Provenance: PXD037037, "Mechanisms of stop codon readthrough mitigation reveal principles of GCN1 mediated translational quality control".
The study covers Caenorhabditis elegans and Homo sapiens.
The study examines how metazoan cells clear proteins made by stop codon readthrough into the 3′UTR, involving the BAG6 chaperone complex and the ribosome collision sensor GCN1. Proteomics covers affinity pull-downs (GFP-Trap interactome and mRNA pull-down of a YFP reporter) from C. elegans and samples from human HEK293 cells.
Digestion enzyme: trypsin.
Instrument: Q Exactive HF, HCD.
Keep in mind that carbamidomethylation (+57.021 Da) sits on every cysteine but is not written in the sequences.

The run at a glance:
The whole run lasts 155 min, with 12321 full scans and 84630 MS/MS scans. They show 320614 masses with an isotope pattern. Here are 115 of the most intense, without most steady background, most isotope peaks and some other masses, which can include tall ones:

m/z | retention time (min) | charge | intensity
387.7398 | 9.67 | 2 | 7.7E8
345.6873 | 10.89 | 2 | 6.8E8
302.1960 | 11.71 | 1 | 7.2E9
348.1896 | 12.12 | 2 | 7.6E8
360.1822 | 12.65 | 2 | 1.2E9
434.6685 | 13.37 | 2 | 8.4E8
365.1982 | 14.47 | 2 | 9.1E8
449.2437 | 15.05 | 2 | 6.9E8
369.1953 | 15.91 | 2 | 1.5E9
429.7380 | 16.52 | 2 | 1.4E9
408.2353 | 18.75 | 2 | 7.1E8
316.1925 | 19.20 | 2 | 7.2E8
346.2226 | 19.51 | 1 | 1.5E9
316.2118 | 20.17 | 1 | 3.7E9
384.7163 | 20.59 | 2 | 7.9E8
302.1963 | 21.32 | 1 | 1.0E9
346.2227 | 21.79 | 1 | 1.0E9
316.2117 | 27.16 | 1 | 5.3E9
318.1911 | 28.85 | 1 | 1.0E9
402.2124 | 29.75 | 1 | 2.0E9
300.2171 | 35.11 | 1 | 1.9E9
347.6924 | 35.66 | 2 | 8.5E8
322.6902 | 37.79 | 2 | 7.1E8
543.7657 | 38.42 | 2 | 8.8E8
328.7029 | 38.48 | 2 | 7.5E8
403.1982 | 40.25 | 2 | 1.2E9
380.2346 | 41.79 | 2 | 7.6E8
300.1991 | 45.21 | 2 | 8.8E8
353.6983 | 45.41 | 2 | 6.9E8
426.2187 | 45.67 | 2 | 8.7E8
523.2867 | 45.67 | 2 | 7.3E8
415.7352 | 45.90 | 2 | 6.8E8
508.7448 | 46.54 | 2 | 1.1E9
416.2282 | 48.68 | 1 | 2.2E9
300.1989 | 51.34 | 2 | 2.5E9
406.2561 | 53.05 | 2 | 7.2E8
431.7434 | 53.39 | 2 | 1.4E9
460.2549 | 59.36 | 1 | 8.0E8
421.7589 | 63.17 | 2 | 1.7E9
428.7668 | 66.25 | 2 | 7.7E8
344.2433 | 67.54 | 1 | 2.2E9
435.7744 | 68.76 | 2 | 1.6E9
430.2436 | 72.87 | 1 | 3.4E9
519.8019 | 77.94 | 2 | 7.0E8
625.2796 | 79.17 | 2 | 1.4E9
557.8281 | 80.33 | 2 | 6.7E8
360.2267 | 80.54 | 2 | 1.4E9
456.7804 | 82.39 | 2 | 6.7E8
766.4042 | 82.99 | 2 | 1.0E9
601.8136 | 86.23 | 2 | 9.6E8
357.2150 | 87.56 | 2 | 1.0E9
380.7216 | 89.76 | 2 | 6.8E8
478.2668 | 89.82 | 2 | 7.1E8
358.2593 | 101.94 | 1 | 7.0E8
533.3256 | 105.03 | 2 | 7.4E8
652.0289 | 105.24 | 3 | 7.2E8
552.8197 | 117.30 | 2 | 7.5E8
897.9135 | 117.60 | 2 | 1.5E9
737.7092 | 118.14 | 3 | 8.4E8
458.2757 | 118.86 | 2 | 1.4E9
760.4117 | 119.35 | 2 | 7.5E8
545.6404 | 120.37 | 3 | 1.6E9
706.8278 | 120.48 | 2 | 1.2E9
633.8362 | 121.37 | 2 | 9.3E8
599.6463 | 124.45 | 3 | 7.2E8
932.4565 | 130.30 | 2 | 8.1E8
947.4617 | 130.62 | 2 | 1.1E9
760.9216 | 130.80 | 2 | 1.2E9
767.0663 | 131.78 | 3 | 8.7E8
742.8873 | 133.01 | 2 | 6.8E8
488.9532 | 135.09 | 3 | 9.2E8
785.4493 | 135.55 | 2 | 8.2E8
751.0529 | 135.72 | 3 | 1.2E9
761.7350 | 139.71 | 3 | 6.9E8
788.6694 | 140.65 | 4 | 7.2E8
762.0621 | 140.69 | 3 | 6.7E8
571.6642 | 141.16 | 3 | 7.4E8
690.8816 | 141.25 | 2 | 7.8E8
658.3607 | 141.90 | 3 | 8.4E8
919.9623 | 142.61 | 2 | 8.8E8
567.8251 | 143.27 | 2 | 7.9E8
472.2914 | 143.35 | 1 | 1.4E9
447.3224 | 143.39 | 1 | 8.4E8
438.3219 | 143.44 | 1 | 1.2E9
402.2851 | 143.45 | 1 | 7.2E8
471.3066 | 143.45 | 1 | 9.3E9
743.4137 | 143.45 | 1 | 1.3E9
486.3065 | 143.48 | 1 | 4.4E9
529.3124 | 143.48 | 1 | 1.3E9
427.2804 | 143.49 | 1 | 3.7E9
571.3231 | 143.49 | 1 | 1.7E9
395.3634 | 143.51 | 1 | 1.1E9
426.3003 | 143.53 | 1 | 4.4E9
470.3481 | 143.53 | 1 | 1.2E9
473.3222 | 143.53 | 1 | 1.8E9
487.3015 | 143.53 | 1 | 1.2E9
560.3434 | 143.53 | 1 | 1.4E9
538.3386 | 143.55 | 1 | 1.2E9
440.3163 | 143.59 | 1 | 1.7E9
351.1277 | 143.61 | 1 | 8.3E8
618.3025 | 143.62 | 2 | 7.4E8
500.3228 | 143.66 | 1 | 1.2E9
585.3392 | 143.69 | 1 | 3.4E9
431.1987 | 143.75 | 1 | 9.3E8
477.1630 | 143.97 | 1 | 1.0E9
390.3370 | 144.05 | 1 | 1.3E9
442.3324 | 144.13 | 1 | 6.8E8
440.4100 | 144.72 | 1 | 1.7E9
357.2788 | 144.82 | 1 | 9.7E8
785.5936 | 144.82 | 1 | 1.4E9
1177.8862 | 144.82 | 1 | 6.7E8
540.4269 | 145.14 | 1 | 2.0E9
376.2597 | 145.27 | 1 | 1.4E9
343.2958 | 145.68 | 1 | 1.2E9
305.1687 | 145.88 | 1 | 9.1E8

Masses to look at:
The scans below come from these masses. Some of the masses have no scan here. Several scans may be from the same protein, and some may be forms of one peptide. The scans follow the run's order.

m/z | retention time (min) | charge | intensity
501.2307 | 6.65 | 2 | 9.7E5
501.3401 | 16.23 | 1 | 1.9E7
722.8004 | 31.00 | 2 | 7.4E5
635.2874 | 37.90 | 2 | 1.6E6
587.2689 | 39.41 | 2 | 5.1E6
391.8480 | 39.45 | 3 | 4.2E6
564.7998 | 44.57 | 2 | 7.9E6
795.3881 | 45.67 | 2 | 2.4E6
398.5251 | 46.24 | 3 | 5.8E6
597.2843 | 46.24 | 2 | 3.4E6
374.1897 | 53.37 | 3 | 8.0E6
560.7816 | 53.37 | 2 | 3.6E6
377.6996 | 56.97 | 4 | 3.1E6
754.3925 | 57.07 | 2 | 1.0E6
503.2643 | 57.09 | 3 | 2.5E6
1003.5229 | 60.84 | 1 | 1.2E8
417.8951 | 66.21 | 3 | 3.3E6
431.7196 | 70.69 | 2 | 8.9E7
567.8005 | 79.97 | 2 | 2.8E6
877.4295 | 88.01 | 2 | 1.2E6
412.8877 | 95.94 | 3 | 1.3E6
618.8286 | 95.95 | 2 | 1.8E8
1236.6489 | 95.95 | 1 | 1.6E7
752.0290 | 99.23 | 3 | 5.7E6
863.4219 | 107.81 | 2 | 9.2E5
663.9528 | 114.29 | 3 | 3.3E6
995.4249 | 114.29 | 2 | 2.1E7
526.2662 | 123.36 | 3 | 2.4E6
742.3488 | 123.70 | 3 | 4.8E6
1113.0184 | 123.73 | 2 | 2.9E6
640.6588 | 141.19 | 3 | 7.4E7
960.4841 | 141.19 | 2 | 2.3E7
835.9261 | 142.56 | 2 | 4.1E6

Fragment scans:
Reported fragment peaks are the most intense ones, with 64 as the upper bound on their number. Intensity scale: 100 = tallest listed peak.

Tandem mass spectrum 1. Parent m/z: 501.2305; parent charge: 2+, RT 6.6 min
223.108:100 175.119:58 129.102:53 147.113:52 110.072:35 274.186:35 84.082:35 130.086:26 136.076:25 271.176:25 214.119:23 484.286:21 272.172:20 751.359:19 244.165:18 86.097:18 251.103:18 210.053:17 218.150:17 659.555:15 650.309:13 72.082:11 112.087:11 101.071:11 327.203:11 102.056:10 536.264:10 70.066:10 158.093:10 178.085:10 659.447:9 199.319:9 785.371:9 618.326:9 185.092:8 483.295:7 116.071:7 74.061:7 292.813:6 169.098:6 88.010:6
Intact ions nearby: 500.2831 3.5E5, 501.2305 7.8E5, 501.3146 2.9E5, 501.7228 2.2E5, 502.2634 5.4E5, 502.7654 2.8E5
Assigned peaks:
74.061: imm T
84.082: imm K-NH3
129.102: y1-H2O
130.086: y1-NH3
136.076: imm Y
147.113: y1
218.150: y2
223.108: a2
251.103: b2
536.264: y6
650.309: y7
751.359: y8
Assignment: SYTNSGSSAK - 0.85

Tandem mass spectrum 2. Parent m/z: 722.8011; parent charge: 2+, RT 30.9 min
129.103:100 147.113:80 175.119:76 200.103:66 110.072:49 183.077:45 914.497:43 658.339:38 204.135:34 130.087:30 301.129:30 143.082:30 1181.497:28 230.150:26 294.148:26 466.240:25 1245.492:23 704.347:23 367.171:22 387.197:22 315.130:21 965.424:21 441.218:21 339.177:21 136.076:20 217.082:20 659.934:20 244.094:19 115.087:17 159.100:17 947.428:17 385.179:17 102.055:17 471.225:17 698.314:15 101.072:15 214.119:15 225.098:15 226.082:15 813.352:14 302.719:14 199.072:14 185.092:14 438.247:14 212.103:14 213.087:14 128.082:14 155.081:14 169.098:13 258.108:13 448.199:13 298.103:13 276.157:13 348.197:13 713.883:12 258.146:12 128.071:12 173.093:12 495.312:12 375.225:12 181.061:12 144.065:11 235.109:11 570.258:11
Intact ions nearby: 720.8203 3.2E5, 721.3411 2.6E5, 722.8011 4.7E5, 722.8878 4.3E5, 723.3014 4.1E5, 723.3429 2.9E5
Assigned peaks:
101.072: imm Q
102.055: imm E
129.103: y1-H2O
130.087: y1-NH3
147.113: y1
183.077: b2-NH3
200.103: b2
230.150: y2-CH4SO
294.148: y2
298.103: b3-NH3
315.130: b3
441.218: y3
570.258: y4
698.314: y5
965.424: y8-CH4SO
1181.497: y10-CH4SO
1245.492: y10
Assignment: AQDTSEDQEFM[+15.9949]K - 0.99

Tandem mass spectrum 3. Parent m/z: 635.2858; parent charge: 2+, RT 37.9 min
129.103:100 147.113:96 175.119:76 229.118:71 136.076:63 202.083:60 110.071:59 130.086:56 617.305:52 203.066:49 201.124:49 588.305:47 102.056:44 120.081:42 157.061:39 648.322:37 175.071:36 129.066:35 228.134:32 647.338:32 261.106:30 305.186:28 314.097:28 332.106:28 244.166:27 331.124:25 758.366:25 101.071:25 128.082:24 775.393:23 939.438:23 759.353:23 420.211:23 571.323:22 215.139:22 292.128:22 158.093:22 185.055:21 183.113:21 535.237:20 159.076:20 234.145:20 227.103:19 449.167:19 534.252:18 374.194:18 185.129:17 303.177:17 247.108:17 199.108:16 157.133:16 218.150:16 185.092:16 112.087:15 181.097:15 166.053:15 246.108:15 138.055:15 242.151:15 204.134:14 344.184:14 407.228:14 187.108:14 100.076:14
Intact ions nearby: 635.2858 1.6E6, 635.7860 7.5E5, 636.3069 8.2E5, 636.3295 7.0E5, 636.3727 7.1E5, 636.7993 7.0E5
Assigned peaks:
101.071: imm Q
102.056: imm E
129.103: y1-H2O
130.086: y1-NH3
136.076: imm Y
147.113: y1
185.055: b2-NH3
201.124: y2-NH3
202.083: b2
218.150: y2
305.186: y3
314.097: b3-NH3
331.124: b3
420.211: y4
535.237: y5
648.322: y6
758.366: y7-H2O
759.353: y7-NH3
939.438: y8
Assignment: SNEYQIDDSAK - 0.99

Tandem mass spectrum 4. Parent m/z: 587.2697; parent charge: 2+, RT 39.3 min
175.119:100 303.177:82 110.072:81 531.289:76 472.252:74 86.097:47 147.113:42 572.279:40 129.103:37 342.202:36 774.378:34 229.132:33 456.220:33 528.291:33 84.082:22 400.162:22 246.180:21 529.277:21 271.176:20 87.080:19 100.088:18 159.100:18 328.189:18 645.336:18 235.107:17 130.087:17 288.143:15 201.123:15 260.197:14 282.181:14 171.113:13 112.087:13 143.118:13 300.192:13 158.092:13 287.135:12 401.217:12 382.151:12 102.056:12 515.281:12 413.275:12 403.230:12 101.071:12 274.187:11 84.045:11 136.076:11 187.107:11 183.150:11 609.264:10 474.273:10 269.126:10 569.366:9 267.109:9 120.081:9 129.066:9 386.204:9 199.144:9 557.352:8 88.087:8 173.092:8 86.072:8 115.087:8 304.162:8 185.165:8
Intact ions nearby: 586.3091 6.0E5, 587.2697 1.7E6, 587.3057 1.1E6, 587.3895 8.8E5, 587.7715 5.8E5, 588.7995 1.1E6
Assigned peaks:
84.045: imm E-H2O
86.097: imm L/I
101.071: imm Q
102.056: imm E
110.072: imm H
112.087: imm R-NH3
120.081: imm F
158.092: y1-NH3
175.119: y1
235.107: a2
303.177: y2
382.151: b3-H2O
400.162: b3
456.220: y7++
531.289: y4
645.336: y5
774.378: y6
Assignment: DFHENLDQR - 0.99

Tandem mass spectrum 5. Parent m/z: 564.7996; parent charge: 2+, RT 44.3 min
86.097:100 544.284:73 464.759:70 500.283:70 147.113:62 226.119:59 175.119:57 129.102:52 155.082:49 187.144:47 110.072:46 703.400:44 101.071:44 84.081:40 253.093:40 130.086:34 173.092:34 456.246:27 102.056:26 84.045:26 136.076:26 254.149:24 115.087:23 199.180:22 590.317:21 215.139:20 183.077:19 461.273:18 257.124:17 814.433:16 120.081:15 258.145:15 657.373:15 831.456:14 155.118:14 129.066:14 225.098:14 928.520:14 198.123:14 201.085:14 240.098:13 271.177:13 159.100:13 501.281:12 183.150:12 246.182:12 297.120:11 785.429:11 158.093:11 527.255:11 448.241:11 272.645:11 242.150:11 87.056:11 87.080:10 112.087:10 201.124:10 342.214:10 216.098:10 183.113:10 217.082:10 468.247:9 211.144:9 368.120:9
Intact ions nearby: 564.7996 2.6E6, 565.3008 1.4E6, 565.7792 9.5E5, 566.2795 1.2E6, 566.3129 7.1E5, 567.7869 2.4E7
Assigned peaks:
84.045: imm E-H2O
84.081: imm K-NH3
86.097: imm L/I
101.071: imm Q
102.056: a1
129.102: y1-H2O
130.086: y1-NH3
147.113: y1
173.092: a2
183.077: b2-H2O
201.085: b2
246.182: y2
456.246: y8-NH3++
461.273: y4
464.759: y8++
468.247: PQLE internal
500.283: y9++
590.317: y5
703.400: y6
814.433: y7-NH3
831.456: y7
928.520: y8
Assignment: EAPQLESQVK - 0.99

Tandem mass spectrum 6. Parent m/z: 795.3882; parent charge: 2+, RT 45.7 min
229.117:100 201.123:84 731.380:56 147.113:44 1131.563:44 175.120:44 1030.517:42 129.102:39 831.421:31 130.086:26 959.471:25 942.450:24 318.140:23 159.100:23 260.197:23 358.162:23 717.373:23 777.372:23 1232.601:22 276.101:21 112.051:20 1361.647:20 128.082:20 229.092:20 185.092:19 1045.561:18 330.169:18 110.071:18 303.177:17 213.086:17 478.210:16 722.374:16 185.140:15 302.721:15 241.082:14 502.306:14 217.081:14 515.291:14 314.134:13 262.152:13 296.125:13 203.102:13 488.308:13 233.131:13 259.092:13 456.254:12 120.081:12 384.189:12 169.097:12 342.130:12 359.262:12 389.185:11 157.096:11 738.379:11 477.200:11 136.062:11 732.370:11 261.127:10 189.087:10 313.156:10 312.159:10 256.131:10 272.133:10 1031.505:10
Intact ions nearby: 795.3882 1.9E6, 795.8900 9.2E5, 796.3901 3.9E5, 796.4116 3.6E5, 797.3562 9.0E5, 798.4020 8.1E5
Assigned peaks:
129.102: y1-H2O
130.086: y1-NH3
147.113: y1
185.092: TT-H2O internal
201.123: a2
203.102: TT internal
229.092: NN internal
229.117: b2
241.082: EE-H2O internal
259.092: EE internal
260.197: y2
330.169: a3
358.162: b3
359.262: y3
488.308: y4
717.373: y6
831.421: y7
942.450: y8-NH3
959.471: y8
1030.517: y9
1131.563: y10
1232.601: y11
1361.647: y12
Assignment: VEETTAQNNDEVLK - 0.99

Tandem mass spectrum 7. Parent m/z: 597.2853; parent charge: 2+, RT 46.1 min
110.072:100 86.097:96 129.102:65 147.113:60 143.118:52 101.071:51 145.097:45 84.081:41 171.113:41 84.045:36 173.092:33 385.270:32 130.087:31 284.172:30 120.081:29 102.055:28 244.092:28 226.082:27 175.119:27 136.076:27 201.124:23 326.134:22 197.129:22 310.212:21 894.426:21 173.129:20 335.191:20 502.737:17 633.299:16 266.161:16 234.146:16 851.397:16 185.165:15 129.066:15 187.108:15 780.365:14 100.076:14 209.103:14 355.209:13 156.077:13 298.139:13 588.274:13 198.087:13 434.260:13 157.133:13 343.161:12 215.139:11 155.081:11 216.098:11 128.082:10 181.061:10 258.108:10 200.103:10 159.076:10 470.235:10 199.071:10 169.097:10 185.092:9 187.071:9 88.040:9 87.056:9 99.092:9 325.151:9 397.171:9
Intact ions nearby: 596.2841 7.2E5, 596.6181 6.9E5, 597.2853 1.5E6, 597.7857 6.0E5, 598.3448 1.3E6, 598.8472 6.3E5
Assigned peaks:
84.045: imm Q-NH3
84.081: imm K-NH3
88.040: imm D
101.071: a1
110.072: imm H
120.081: imm F
129.102: y1-H2O
130.087: y1-NH3
136.076: imm Y
147.113: y1
216.098: a2
226.082: b2-H2O
244.092: b2
266.161: y2-H2O
284.172: y2
325.151: b3-H2O
326.134: b3-NH3
343.161: b3
355.209: y3
397.171: b4-NH3
470.235: y4
588.274: parent-H2O++
633.299: y5
780.365: y6
851.397: y7
Assignment: QDVAFYDAHK - 0.99

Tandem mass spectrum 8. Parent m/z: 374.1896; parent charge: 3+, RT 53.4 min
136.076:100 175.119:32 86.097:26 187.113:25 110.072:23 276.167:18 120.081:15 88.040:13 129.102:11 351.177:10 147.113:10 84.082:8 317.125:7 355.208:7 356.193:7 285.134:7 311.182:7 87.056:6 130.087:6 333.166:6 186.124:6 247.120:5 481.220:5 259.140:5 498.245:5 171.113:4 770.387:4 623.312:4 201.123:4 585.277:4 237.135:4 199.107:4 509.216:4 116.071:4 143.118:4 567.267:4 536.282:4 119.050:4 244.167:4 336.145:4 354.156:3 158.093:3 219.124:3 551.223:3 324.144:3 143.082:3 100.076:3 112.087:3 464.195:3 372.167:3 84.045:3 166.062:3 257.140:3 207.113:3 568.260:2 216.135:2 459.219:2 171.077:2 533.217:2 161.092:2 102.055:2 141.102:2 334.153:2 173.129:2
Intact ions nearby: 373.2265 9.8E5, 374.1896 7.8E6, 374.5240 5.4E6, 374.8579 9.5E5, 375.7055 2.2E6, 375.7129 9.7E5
Assigned peaks:
87.056: a1
110.072: imm H
112.087: imm R-NH3
120.081: imm F
136.076: imm Y
158.093: y1-NH3
171.113: PT-CO internal
175.119: y1
186.124: a2
187.113: y3++
199.107: PT internal
237.135: VH internal
257.140: HF-CO internal
259.140: y2-NH3
276.167: y2
285.134: HF internal
333.166: b3-H2O
334.153: b3-NH3
351.177: b3
354.156: HFS-H2O internal
355.208: y3-H2O
356.193: y3-NH3
372.167: HFS internal
481.220: b4-NH3
498.245: b4
536.282: y4
567.267: b5-H2O
585.277: b5
623.312: y5
770.387: y6
Assignment: NVHFSYPTR - 0.99

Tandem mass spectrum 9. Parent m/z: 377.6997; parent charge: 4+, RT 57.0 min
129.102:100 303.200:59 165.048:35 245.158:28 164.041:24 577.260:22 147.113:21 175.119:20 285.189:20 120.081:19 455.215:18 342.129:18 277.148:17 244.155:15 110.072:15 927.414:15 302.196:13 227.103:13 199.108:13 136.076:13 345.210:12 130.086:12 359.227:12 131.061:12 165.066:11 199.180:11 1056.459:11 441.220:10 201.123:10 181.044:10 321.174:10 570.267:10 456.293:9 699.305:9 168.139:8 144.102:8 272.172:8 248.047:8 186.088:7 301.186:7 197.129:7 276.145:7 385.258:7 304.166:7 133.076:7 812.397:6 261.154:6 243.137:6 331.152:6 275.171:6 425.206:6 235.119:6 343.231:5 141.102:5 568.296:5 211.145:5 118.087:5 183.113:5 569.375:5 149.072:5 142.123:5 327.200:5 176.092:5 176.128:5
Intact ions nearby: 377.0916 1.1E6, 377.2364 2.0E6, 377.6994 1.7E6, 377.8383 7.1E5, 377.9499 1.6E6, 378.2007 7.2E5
Assigned peaks:
110.072: imm H
175.119: y1
199.180: a2
441.220: y3
570.267: y4
577.260: y9++
699.305: y5
812.397: y6
927.414: y7
1056.459: y8
Assignment: LIKPEDLEEHER - 0.99

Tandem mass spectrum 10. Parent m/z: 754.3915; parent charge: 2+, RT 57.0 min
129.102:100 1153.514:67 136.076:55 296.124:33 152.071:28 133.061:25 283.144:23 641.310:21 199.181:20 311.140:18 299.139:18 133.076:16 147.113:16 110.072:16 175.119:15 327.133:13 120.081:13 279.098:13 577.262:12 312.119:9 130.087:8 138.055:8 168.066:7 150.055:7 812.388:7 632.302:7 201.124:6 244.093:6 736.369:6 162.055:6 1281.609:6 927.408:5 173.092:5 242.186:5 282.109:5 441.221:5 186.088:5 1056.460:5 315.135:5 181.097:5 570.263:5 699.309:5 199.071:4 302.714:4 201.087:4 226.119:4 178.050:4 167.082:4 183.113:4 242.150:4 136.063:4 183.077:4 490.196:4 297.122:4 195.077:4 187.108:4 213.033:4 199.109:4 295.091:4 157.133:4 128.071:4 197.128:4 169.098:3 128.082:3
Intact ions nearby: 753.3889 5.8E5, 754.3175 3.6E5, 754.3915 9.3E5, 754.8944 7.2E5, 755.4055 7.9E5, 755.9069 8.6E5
The same neutral mass as scan 9, in a different charge state and at about the same time. Recurring here: that scan's y1, y3, y4, y5, y6, y8 and y9++.
Assigned peaks:
110.072: imm H
175.119: y1
199.181: a2
441.221: y3
570.263: y4
577.262: y9++
632.302: y10-H2O++
641.310: y10++
699.309: y5
812.388: y6
1056.460: y8
1153.514: y9
1281.609: y10
Assignment: LIKPEDLEEHER - 0.99

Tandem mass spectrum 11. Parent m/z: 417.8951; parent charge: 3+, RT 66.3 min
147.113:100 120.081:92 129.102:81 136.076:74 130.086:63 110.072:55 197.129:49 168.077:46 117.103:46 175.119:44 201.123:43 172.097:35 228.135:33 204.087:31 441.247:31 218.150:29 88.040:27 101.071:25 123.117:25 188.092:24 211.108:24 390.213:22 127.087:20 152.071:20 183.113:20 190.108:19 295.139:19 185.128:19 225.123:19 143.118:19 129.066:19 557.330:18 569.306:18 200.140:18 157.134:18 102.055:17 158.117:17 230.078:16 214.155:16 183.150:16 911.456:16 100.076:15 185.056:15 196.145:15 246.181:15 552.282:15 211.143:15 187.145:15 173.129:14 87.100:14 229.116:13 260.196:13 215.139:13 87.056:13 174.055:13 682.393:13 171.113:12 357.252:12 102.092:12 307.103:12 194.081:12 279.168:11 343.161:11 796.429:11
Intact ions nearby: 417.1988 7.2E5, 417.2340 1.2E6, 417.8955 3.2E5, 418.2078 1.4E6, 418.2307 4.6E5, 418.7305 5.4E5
Assigned peaks:
88.040: imm D
101.071: imm Q
102.055: imm E
120.081: imm F
129.102: y1-H2O
130.086: y1-NH3
147.113: y1
200.140: a2
211.108: b2-NH3
228.135: b2
260.196: y2
343.161: b3
796.429: y6
Assignment: VQDILFEM[+15.9949]LK - 0.70

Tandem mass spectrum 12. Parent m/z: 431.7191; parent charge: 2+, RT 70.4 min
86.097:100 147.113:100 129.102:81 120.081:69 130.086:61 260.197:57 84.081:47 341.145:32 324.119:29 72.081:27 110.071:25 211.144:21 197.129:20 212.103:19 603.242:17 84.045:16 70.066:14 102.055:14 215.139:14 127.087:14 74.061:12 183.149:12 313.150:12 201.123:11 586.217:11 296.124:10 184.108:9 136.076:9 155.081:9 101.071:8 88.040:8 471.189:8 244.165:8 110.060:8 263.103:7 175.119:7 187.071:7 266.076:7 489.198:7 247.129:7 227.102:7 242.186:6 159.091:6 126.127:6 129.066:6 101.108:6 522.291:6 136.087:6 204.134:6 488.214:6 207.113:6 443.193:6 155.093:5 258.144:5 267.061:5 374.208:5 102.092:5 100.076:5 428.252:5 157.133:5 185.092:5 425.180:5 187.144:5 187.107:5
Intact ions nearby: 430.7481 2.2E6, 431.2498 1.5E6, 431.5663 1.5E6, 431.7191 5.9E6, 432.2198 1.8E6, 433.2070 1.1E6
Assigned peaks:
70.066: imm P
84.045: imm E-H2O
84.081: imm K-NH3
86.097: imm L/I
88.040: imm D
101.108: imm K
102.055: imm E
120.081: imm F
129.102: y1-H2O
130.086: y1-NH3
147.113: y1
227.102: EP internal
242.186: y2-H2O
260.197: y2
263.103: FD internal
313.150: a3
324.119: b3-NH3
341.145: b3
471.189: b4-NH3
488.214: b4
489.198: EPFD internal
522.291: y4
586.217: b5-NH3
603.242: b5
Assignment: NEPFDIK - 0.90

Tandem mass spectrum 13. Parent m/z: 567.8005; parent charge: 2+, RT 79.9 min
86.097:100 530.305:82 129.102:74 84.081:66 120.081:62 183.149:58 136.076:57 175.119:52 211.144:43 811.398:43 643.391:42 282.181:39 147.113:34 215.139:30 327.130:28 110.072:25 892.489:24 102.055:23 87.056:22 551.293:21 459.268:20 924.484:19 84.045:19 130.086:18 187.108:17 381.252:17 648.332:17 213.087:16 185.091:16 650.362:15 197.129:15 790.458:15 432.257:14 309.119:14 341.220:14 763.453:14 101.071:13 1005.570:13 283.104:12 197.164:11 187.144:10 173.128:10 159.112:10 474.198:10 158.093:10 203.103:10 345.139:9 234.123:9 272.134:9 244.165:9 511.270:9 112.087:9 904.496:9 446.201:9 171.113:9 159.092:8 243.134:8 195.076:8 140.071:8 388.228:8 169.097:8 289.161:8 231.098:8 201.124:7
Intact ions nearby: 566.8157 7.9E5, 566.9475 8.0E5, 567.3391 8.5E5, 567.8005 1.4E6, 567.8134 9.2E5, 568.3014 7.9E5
Assigned peaks:
84.045: imm E-H2O
86.097: imm L/I
87.056: imm N
102.055: a1
112.087: imm R-NH3
120.081: imm F
158.093: y1-NH3
175.119: y1
203.103: a2
213.087: b2-H2O
231.098: b2
272.134: y2-NH3
289.161: y2
327.130: b3-H2O
345.139: b3
388.228: y3
459.268: y4
474.198: b4-H2O
530.305: y5
643.391: y6
790.458: y7
904.496: y8
Assignment: ETNFIAAVNR - 0.99
Probable co-eluting peptide: LPIYTDSVAR [z=2] - b2 211.144, y4 432.257, y6 648.332, y7 811.398, y8 924.484

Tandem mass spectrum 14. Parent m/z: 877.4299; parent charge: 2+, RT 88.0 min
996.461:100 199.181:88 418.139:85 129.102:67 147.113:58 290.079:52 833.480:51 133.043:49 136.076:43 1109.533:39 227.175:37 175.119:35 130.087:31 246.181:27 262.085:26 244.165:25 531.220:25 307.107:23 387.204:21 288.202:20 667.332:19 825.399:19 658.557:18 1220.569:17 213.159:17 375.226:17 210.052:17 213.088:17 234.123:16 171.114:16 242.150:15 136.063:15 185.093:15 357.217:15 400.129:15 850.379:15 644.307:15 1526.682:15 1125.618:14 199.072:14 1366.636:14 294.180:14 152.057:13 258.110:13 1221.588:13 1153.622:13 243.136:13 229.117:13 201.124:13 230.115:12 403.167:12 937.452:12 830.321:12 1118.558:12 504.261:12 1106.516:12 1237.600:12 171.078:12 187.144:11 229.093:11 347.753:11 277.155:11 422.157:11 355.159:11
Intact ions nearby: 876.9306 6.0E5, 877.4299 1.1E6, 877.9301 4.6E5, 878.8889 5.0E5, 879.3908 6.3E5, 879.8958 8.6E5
Assigned peaks:
129.102: y1-H2O
130.087: y1-NH3
133.043: imm C(cam)
136.076: imm Y
147.113: y1
199.181: a2
227.175: b2
229.093: GNG internal
246.181: y2
357.217: y3-H2O
375.226: y3
387.204: b3
400.129: CEQ-H2O internal
403.167: ICE internal
418.139: CEQ internal
422.157: YEE internal
504.261: y4
531.220: ICEQ internal
644.307: b5
667.332: y5
825.399: y7
996.461: y9
1109.533: y10
1220.569: y11-NH3
1237.600: y11
1366.636: y12
1526.682: y13
Assignment: LICEQIGNGTYEEVK as its M+1 isotope - 0.99

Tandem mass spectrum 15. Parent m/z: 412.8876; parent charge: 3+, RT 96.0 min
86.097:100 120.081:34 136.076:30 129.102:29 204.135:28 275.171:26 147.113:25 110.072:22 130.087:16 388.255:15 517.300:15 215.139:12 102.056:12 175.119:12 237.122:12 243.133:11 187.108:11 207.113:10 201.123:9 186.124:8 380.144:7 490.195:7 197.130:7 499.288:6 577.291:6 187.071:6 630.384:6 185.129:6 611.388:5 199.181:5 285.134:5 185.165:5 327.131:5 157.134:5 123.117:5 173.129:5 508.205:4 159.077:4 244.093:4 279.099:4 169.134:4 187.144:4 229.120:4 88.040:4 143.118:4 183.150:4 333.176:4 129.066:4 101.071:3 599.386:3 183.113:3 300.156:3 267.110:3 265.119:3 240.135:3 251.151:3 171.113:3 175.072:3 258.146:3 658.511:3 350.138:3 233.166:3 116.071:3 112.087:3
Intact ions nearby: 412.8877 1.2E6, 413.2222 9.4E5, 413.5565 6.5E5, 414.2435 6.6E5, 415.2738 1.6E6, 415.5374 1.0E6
Assigned peaks:
86.097: imm L/I
88.040: imm D
101.071: AG-CO internal
102.056: imm E
129.066: AG internal
129.102: y1-H2O
130.087: y1-NH3
136.076: imm Y
147.113: y1
157.134: LA-CO internal
159.077: DA-CO internal
185.129: LA internal
186.124: y2-H2O
187.071: DA internal
187.108: y2-NH3
204.135: y2
215.139: IE-CO internal
237.122: a2
243.133: IE internal
244.093: DAG internal
258.146: y3-NH3
265.119: b2
275.171: y3
279.099: YD internal
350.138: YDA internal
380.144: b3
388.255: y4
490.195: b5-H2O
499.288: y5-H2O
508.205: b5
517.300: y5
630.384: y6
Assignment: TYDAGVIELAGK - 0.99

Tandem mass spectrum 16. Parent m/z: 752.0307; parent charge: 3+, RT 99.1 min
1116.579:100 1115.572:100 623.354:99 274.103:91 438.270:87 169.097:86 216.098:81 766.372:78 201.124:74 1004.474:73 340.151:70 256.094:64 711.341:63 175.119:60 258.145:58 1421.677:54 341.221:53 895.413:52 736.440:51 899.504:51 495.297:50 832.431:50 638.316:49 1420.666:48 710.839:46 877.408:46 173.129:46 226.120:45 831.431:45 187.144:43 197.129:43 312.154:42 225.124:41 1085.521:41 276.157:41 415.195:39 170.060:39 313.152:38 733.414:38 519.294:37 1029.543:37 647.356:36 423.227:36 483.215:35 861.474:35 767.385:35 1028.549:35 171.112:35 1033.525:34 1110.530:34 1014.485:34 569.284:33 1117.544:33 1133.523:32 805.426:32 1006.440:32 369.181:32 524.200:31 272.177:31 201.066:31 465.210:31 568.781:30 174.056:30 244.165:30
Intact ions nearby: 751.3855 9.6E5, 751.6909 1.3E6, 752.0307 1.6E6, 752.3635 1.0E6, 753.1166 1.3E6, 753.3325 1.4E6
Assigned peaks:
175.119: y1
216.098: b2
415.195: b4
519.294: y5
647.356: y6
832.431: y8
1004.474: y10
1133.523: y11
Assignment: TNQAIVIAM[+15.9949]YEGDNAQSASVR - 0.90

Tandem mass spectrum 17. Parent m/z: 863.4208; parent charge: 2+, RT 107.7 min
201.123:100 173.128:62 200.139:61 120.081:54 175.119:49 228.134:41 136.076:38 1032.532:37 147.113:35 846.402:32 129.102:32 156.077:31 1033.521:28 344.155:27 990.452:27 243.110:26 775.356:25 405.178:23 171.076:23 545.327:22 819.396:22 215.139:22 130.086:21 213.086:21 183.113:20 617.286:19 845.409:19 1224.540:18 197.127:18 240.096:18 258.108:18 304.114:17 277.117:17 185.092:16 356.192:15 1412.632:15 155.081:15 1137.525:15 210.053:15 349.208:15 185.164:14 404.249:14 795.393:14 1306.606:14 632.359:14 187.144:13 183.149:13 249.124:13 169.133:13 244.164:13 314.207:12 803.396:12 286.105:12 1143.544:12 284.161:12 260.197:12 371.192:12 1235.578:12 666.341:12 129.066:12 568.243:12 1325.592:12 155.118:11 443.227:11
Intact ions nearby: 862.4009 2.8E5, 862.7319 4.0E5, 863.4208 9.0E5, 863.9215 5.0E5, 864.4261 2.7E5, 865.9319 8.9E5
Assigned peaks:
120.081: imm F
156.077: y1
173.128: a2
183.113: b2-H2O
201.123: b2
243.110: y2
314.207: b3
344.155: y3
443.227: y4
617.286: y6
775.356: y8
990.452: y10
1137.525: y11
1224.540: y12
1325.592: y13
1412.632: y14
Assignment: SLLSTSFSQSASSVTSH - 0.99

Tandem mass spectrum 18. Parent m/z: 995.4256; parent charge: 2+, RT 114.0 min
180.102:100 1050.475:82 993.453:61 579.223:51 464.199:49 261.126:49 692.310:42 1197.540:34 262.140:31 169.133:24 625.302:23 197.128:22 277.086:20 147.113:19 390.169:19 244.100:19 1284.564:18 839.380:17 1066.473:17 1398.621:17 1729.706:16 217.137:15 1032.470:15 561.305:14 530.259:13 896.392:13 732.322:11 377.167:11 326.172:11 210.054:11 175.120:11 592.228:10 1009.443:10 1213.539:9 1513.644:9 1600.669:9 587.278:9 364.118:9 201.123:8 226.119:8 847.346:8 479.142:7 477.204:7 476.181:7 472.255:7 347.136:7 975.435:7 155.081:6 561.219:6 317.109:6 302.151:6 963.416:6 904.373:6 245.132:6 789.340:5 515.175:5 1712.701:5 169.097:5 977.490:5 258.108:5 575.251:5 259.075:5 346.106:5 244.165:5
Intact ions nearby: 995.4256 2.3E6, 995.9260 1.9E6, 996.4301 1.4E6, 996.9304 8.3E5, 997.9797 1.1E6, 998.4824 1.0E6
Assigned peaks:
147.113: y1
155.081: GP internal
197.128: b2-CH4SO
259.075: M[+15.9949]E-H2O internal
261.126: b2
262.140: y2
277.086: M[+15.9949]E internal
302.151: FGP internal
317.109: SDN internal
326.172: b3-CH4SO
346.106: M[+15.9949]ES-H2O internal
364.118: M[+15.9949]ES internal
377.167: y3
390.169: b3
464.199: y4
477.204: b4
479.142: M[+15.9949]ESD internal
530.259: PGFLD internal
561.219: y5-H2O
579.223: y5
592.228: b5
692.310: y6
839.380: y7
896.392: y8
975.435: y9-H2O
993.453: y9
1032.470: y10-H2O
1050.475: y10
1197.540: y11
1284.564: y12
1398.621: y13
1513.644: y14
1600.669: y15
1712.701: y16-NH3
1729.706: y16
Assignment: LM[+15.9949]ESDNSFGPGFLDSDDK - 0.99

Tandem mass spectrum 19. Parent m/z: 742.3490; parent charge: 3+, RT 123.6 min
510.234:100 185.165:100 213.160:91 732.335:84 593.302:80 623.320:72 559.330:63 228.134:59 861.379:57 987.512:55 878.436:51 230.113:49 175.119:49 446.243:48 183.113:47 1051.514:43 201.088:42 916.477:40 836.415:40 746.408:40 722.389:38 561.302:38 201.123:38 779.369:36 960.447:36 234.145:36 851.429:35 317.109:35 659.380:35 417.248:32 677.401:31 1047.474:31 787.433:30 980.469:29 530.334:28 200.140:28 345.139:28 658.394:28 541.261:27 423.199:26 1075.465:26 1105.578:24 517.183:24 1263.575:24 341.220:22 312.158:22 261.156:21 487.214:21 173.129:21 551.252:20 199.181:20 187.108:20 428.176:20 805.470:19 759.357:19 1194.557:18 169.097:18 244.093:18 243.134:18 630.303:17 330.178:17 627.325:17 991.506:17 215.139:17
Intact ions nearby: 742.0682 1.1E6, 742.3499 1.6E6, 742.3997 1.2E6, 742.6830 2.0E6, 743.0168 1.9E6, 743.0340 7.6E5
Assigned peaks:
175.119: y1
230.113: b2
312.158: y5++
317.109: SND internal
345.139: b3
423.199: y3
428.176: b4-H2O
510.234: y4
541.261: b5-H2O
623.320: y5
630.303: b6
722.389: y6
759.357: b7
787.433: y7-CH4SO
851.429: y7
916.477: y8-CH4SO
980.469: y8
987.512: y9-CH4SO
1051.514: y9
1075.465: b10
Assignment: TQDTIAESNDVAEEVLSTM[+15.9949]R - 0.99

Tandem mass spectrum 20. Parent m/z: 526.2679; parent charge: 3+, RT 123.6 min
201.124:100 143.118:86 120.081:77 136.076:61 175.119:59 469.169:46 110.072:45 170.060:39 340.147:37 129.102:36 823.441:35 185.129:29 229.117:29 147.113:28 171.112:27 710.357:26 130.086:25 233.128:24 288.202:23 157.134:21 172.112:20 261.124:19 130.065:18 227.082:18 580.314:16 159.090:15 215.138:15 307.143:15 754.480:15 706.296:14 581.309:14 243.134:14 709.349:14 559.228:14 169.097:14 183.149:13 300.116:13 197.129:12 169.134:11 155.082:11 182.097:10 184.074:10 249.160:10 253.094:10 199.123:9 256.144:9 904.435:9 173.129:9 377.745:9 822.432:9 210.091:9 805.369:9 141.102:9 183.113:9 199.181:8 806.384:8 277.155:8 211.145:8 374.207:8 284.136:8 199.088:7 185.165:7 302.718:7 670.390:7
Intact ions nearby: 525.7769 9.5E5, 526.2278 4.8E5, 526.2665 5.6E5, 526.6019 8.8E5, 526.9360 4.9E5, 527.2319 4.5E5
Assigned peaks:
110.072: imm H
120.081: imm F
129.102: y1-H2O
130.086: y1-NH3
136.076: imm Y
143.118: a2
147.113: y1
171.112: b2
307.143: y2
374.207: PYL internal
559.228: y4
706.296: y5
805.369: y6
904.435: y7
Assignment: GIEPYLVVFHDCK - 0.95

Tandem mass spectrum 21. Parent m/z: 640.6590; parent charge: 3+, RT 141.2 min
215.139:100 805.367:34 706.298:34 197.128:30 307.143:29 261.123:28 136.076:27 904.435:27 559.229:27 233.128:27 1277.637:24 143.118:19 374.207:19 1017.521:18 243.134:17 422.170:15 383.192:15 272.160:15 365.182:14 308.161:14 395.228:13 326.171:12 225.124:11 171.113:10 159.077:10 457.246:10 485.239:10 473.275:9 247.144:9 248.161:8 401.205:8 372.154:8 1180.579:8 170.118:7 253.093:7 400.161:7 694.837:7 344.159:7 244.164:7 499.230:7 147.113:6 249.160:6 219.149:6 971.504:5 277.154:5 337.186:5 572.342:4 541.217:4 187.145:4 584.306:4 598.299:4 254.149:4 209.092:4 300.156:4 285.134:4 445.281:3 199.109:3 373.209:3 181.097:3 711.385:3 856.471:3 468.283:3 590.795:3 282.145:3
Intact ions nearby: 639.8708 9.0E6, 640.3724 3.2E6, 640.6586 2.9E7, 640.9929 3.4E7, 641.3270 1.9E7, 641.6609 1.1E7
Against scan 20, this peptide measures about 343.17 Da heavier. Recurring here: that scan's y1, y2, y4, y5, y6 and y7.
Assigned peaks:
136.076: imm Y
143.118: GI-CO internal
147.113: y1
159.077: TG internal
171.113: GI internal
215.139: a2
219.149: VF-CO internal
225.124: b2-H2O
233.128: PY-CO internal
243.134: b2
247.144: VF internal
249.160: YL-CO internal
253.093: HD internal
254.149: ITG-H2O internal
261.123: PY internal
272.160: ITG internal
277.154: YL internal
282.145: GIE-H2O internal
285.134: FH internal
300.156: GIE internal
307.143: y2
326.171: b3-H2O
373.209: a4
374.207: PYL internal
383.192: b4-H2O
400.161: FHD internal
401.205: b4
422.170: y3
473.275: PYLV internal
499.230: VFHD internal
541.217: y4-H2O
559.229: y4
572.342: PYLVV internal
590.795: y9++
694.837: y11-H2O++
706.298: y5
805.367: y6
904.435: y7
1017.521: y8
1180.579: y9
1277.637: y10
Assignment: EITGIEPYLVVFHDCK - 0.99

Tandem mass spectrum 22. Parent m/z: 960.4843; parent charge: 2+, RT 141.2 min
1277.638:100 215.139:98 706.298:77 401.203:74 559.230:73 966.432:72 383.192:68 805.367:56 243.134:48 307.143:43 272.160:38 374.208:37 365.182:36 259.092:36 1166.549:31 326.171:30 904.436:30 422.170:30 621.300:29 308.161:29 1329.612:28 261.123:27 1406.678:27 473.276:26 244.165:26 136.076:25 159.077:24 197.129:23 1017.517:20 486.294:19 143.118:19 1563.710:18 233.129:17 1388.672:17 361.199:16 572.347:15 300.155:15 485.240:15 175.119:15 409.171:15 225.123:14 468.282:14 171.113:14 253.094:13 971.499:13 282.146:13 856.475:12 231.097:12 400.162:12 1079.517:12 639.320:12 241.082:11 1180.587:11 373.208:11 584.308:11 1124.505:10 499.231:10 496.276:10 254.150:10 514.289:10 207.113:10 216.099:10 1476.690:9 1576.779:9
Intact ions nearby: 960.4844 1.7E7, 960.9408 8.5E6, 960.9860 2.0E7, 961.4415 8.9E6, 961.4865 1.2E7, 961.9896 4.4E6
The same neutral mass as scan 21, at another charge and at about the same time. Recurring here: scan 21's y3, y4, y5, y6, y7, y8, y9 and y10.
Assigned peaks:
136.076: imm Y
143.118: GI-CO internal
159.077: TG internal
171.113: GI internal
215.139: a2
225.123: b2-H2O
233.129: PY-CO internal
243.134: b2
253.094: HD internal
254.150: ITG-H2O internal
261.123: PY internal
272.160: ITG internal
282.146: GIE-H2O internal
300.155: GIE internal
307.143: y2
326.171: b3-H2O
373.208: a4
374.208: PYL internal
383.192: b4-H2O
400.162: FHD internal
401.203: b4
422.170: y3
473.276: PYLV internal
486.294: a5
496.276: b5-H2O
499.231: VFHD internal
514.289: b5
559.230: y4
572.347: PYLVV internal
639.320: y10++
706.298: y5
805.367: y6
904.436: y7
1017.517: y8
1180.587: y9
1277.638: y10
1388.672: y11-H2O
1406.678: y11
1576.779: y13
Assignment: EITGIEPYLVVFHDCK - 0.99

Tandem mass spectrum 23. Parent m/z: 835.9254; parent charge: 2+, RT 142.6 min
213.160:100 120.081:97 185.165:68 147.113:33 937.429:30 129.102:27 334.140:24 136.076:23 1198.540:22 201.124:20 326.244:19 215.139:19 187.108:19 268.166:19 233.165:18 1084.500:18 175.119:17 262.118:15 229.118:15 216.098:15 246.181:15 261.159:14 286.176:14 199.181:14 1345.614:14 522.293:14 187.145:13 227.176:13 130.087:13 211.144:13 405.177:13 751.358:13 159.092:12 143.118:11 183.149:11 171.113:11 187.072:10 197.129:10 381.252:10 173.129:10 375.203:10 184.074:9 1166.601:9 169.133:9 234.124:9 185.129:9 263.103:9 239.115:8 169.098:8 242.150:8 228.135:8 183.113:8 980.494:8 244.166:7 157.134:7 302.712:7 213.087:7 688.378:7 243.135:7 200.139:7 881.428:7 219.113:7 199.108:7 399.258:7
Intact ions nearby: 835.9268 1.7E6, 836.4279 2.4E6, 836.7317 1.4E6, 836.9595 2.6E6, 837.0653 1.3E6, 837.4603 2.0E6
Assigned peaks:
120.081: imm F
129.102: y1-H2O
130.087: y1-NH3
147.113: y1
185.165: a2
187.072: GE internal
199.181: LL-CO internal
201.124: EV-CO internal
213.160: b2
227.176: LL internal
229.118: EV internal
233.165: LF-CO internal
234.124: FN-CO internal
246.181: y2
261.159: LF internal
262.118: FN internal
263.103: DF internal
326.244: b3
334.140: FGE internal
375.203: LFN internal
522.293: y4
751.358: y6
937.429: y8
1084.500: y9
1198.540: y10
1345.614: y11
Assignment: VLLFNFGENDFEVK - 0.99

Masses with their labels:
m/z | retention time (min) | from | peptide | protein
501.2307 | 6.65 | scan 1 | SYTNSGSSAK | ttr-2
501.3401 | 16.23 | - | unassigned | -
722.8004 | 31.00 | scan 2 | AQDTSEDQEFM[+15.9949]K | Y110A7A.11
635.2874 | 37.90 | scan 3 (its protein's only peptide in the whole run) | SNEYQIDDSAK | gpa-7 (rests on one peptide)
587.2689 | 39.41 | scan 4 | DFHENLDQR | erp-44.2
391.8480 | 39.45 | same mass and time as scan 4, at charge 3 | DFHENLDQR | erp-44.2
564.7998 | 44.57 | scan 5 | EAPQLESQVK | Transmembrane protein (A5PEY0)
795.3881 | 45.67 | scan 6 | VEETTAQNNDEVLK | pals-6
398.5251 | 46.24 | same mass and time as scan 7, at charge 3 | QDVAFYDAHK | haf-4
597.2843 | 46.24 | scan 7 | QDVAFYDAHK | haf-4
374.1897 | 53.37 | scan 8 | NVHFSYPTR | haf-4
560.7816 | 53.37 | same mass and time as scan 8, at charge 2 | NVHFSYPTR | haf-4
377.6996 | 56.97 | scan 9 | LIKPEDLEEHER | best-14
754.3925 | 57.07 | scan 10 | LIKPEDLEEHER | best-14
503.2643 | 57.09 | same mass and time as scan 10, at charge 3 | LIKPEDLEEHER | best-14
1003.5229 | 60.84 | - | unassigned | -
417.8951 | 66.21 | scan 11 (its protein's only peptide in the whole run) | VQDILFEM[+15.9949]LK (uncertain) | RING-type domain-containing protein (Q9TXW5), if the peptide is right (rests on one peptide)
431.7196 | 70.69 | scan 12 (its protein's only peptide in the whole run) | NEPFDIK | ipla-5 (rests on one peptide)
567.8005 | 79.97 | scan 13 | ETNFIAAVNR | pals-6
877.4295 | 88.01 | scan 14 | LICEQIGNGTYEEVK as its M+1 isotope | dut-1
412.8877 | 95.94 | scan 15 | TYDAGVIELAGK | ttr-2
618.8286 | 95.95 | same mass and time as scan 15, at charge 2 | TYDAGVIELAGK | ttr-2
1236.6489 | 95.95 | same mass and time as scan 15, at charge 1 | TYDAGVIELAGK | ttr-2
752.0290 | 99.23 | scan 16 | TNQAIVIAM[+15.9949]YEGDNAQSASVR | pfn-2
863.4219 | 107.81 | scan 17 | SLLSTSFSQSASSVTSH | haf-4
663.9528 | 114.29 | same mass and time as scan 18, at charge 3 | LM[+15.9949]ESDNSFGPGFLDSDDK | ttr-2
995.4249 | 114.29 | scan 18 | LM[+15.9949]ESDNSFGPGFLDSDDK | ttr-2
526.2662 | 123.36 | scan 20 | GIEPYLVVFHDCK | ttr-2
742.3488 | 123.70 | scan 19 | TQDTIAESNDVAEEVLSTM[+15.9949]R | haf-4
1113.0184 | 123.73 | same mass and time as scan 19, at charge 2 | TQDTIAESNDVAEEVLSTM[+15.9949]R | haf-4
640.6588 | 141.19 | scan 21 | EITGIEPYLVVFHDCK | ttr-2
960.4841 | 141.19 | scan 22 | EITGIEPYLVVFHDCK | ttr-2
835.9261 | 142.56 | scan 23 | VLLFNFGENDFEVK | dut-1

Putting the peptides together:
- Scans 1, 15, 18, 20, 21 and 22: 5 peptides of Transthyretin-like protein 2 (ttr-2, P34500). These scans cover residues 47-64, 84-99, 116-125 and 127-138 of its 148 residues.
- Scans 6 and 13: 2 peptides of Protein containing ALS2cr12 (ALS2CR12) signature (pals-6, O45258). These scans cover residues 174-187 and 234-243 of its 409 residues.
- Scans 7, 8, 17 and 19: 4 peptides of ABC-type antigen peptide transporter (haf-4, Q9TZD9). These scans cover residues 266-275, 351-370, 502-510 and 771-787 of its 787 residues.
- Scans 14 and 23: 2 peptides of dUTP diphosphatase (dut-1, G5EET2). These scans cover residues 137-151 and 435-448 of its 491 residues.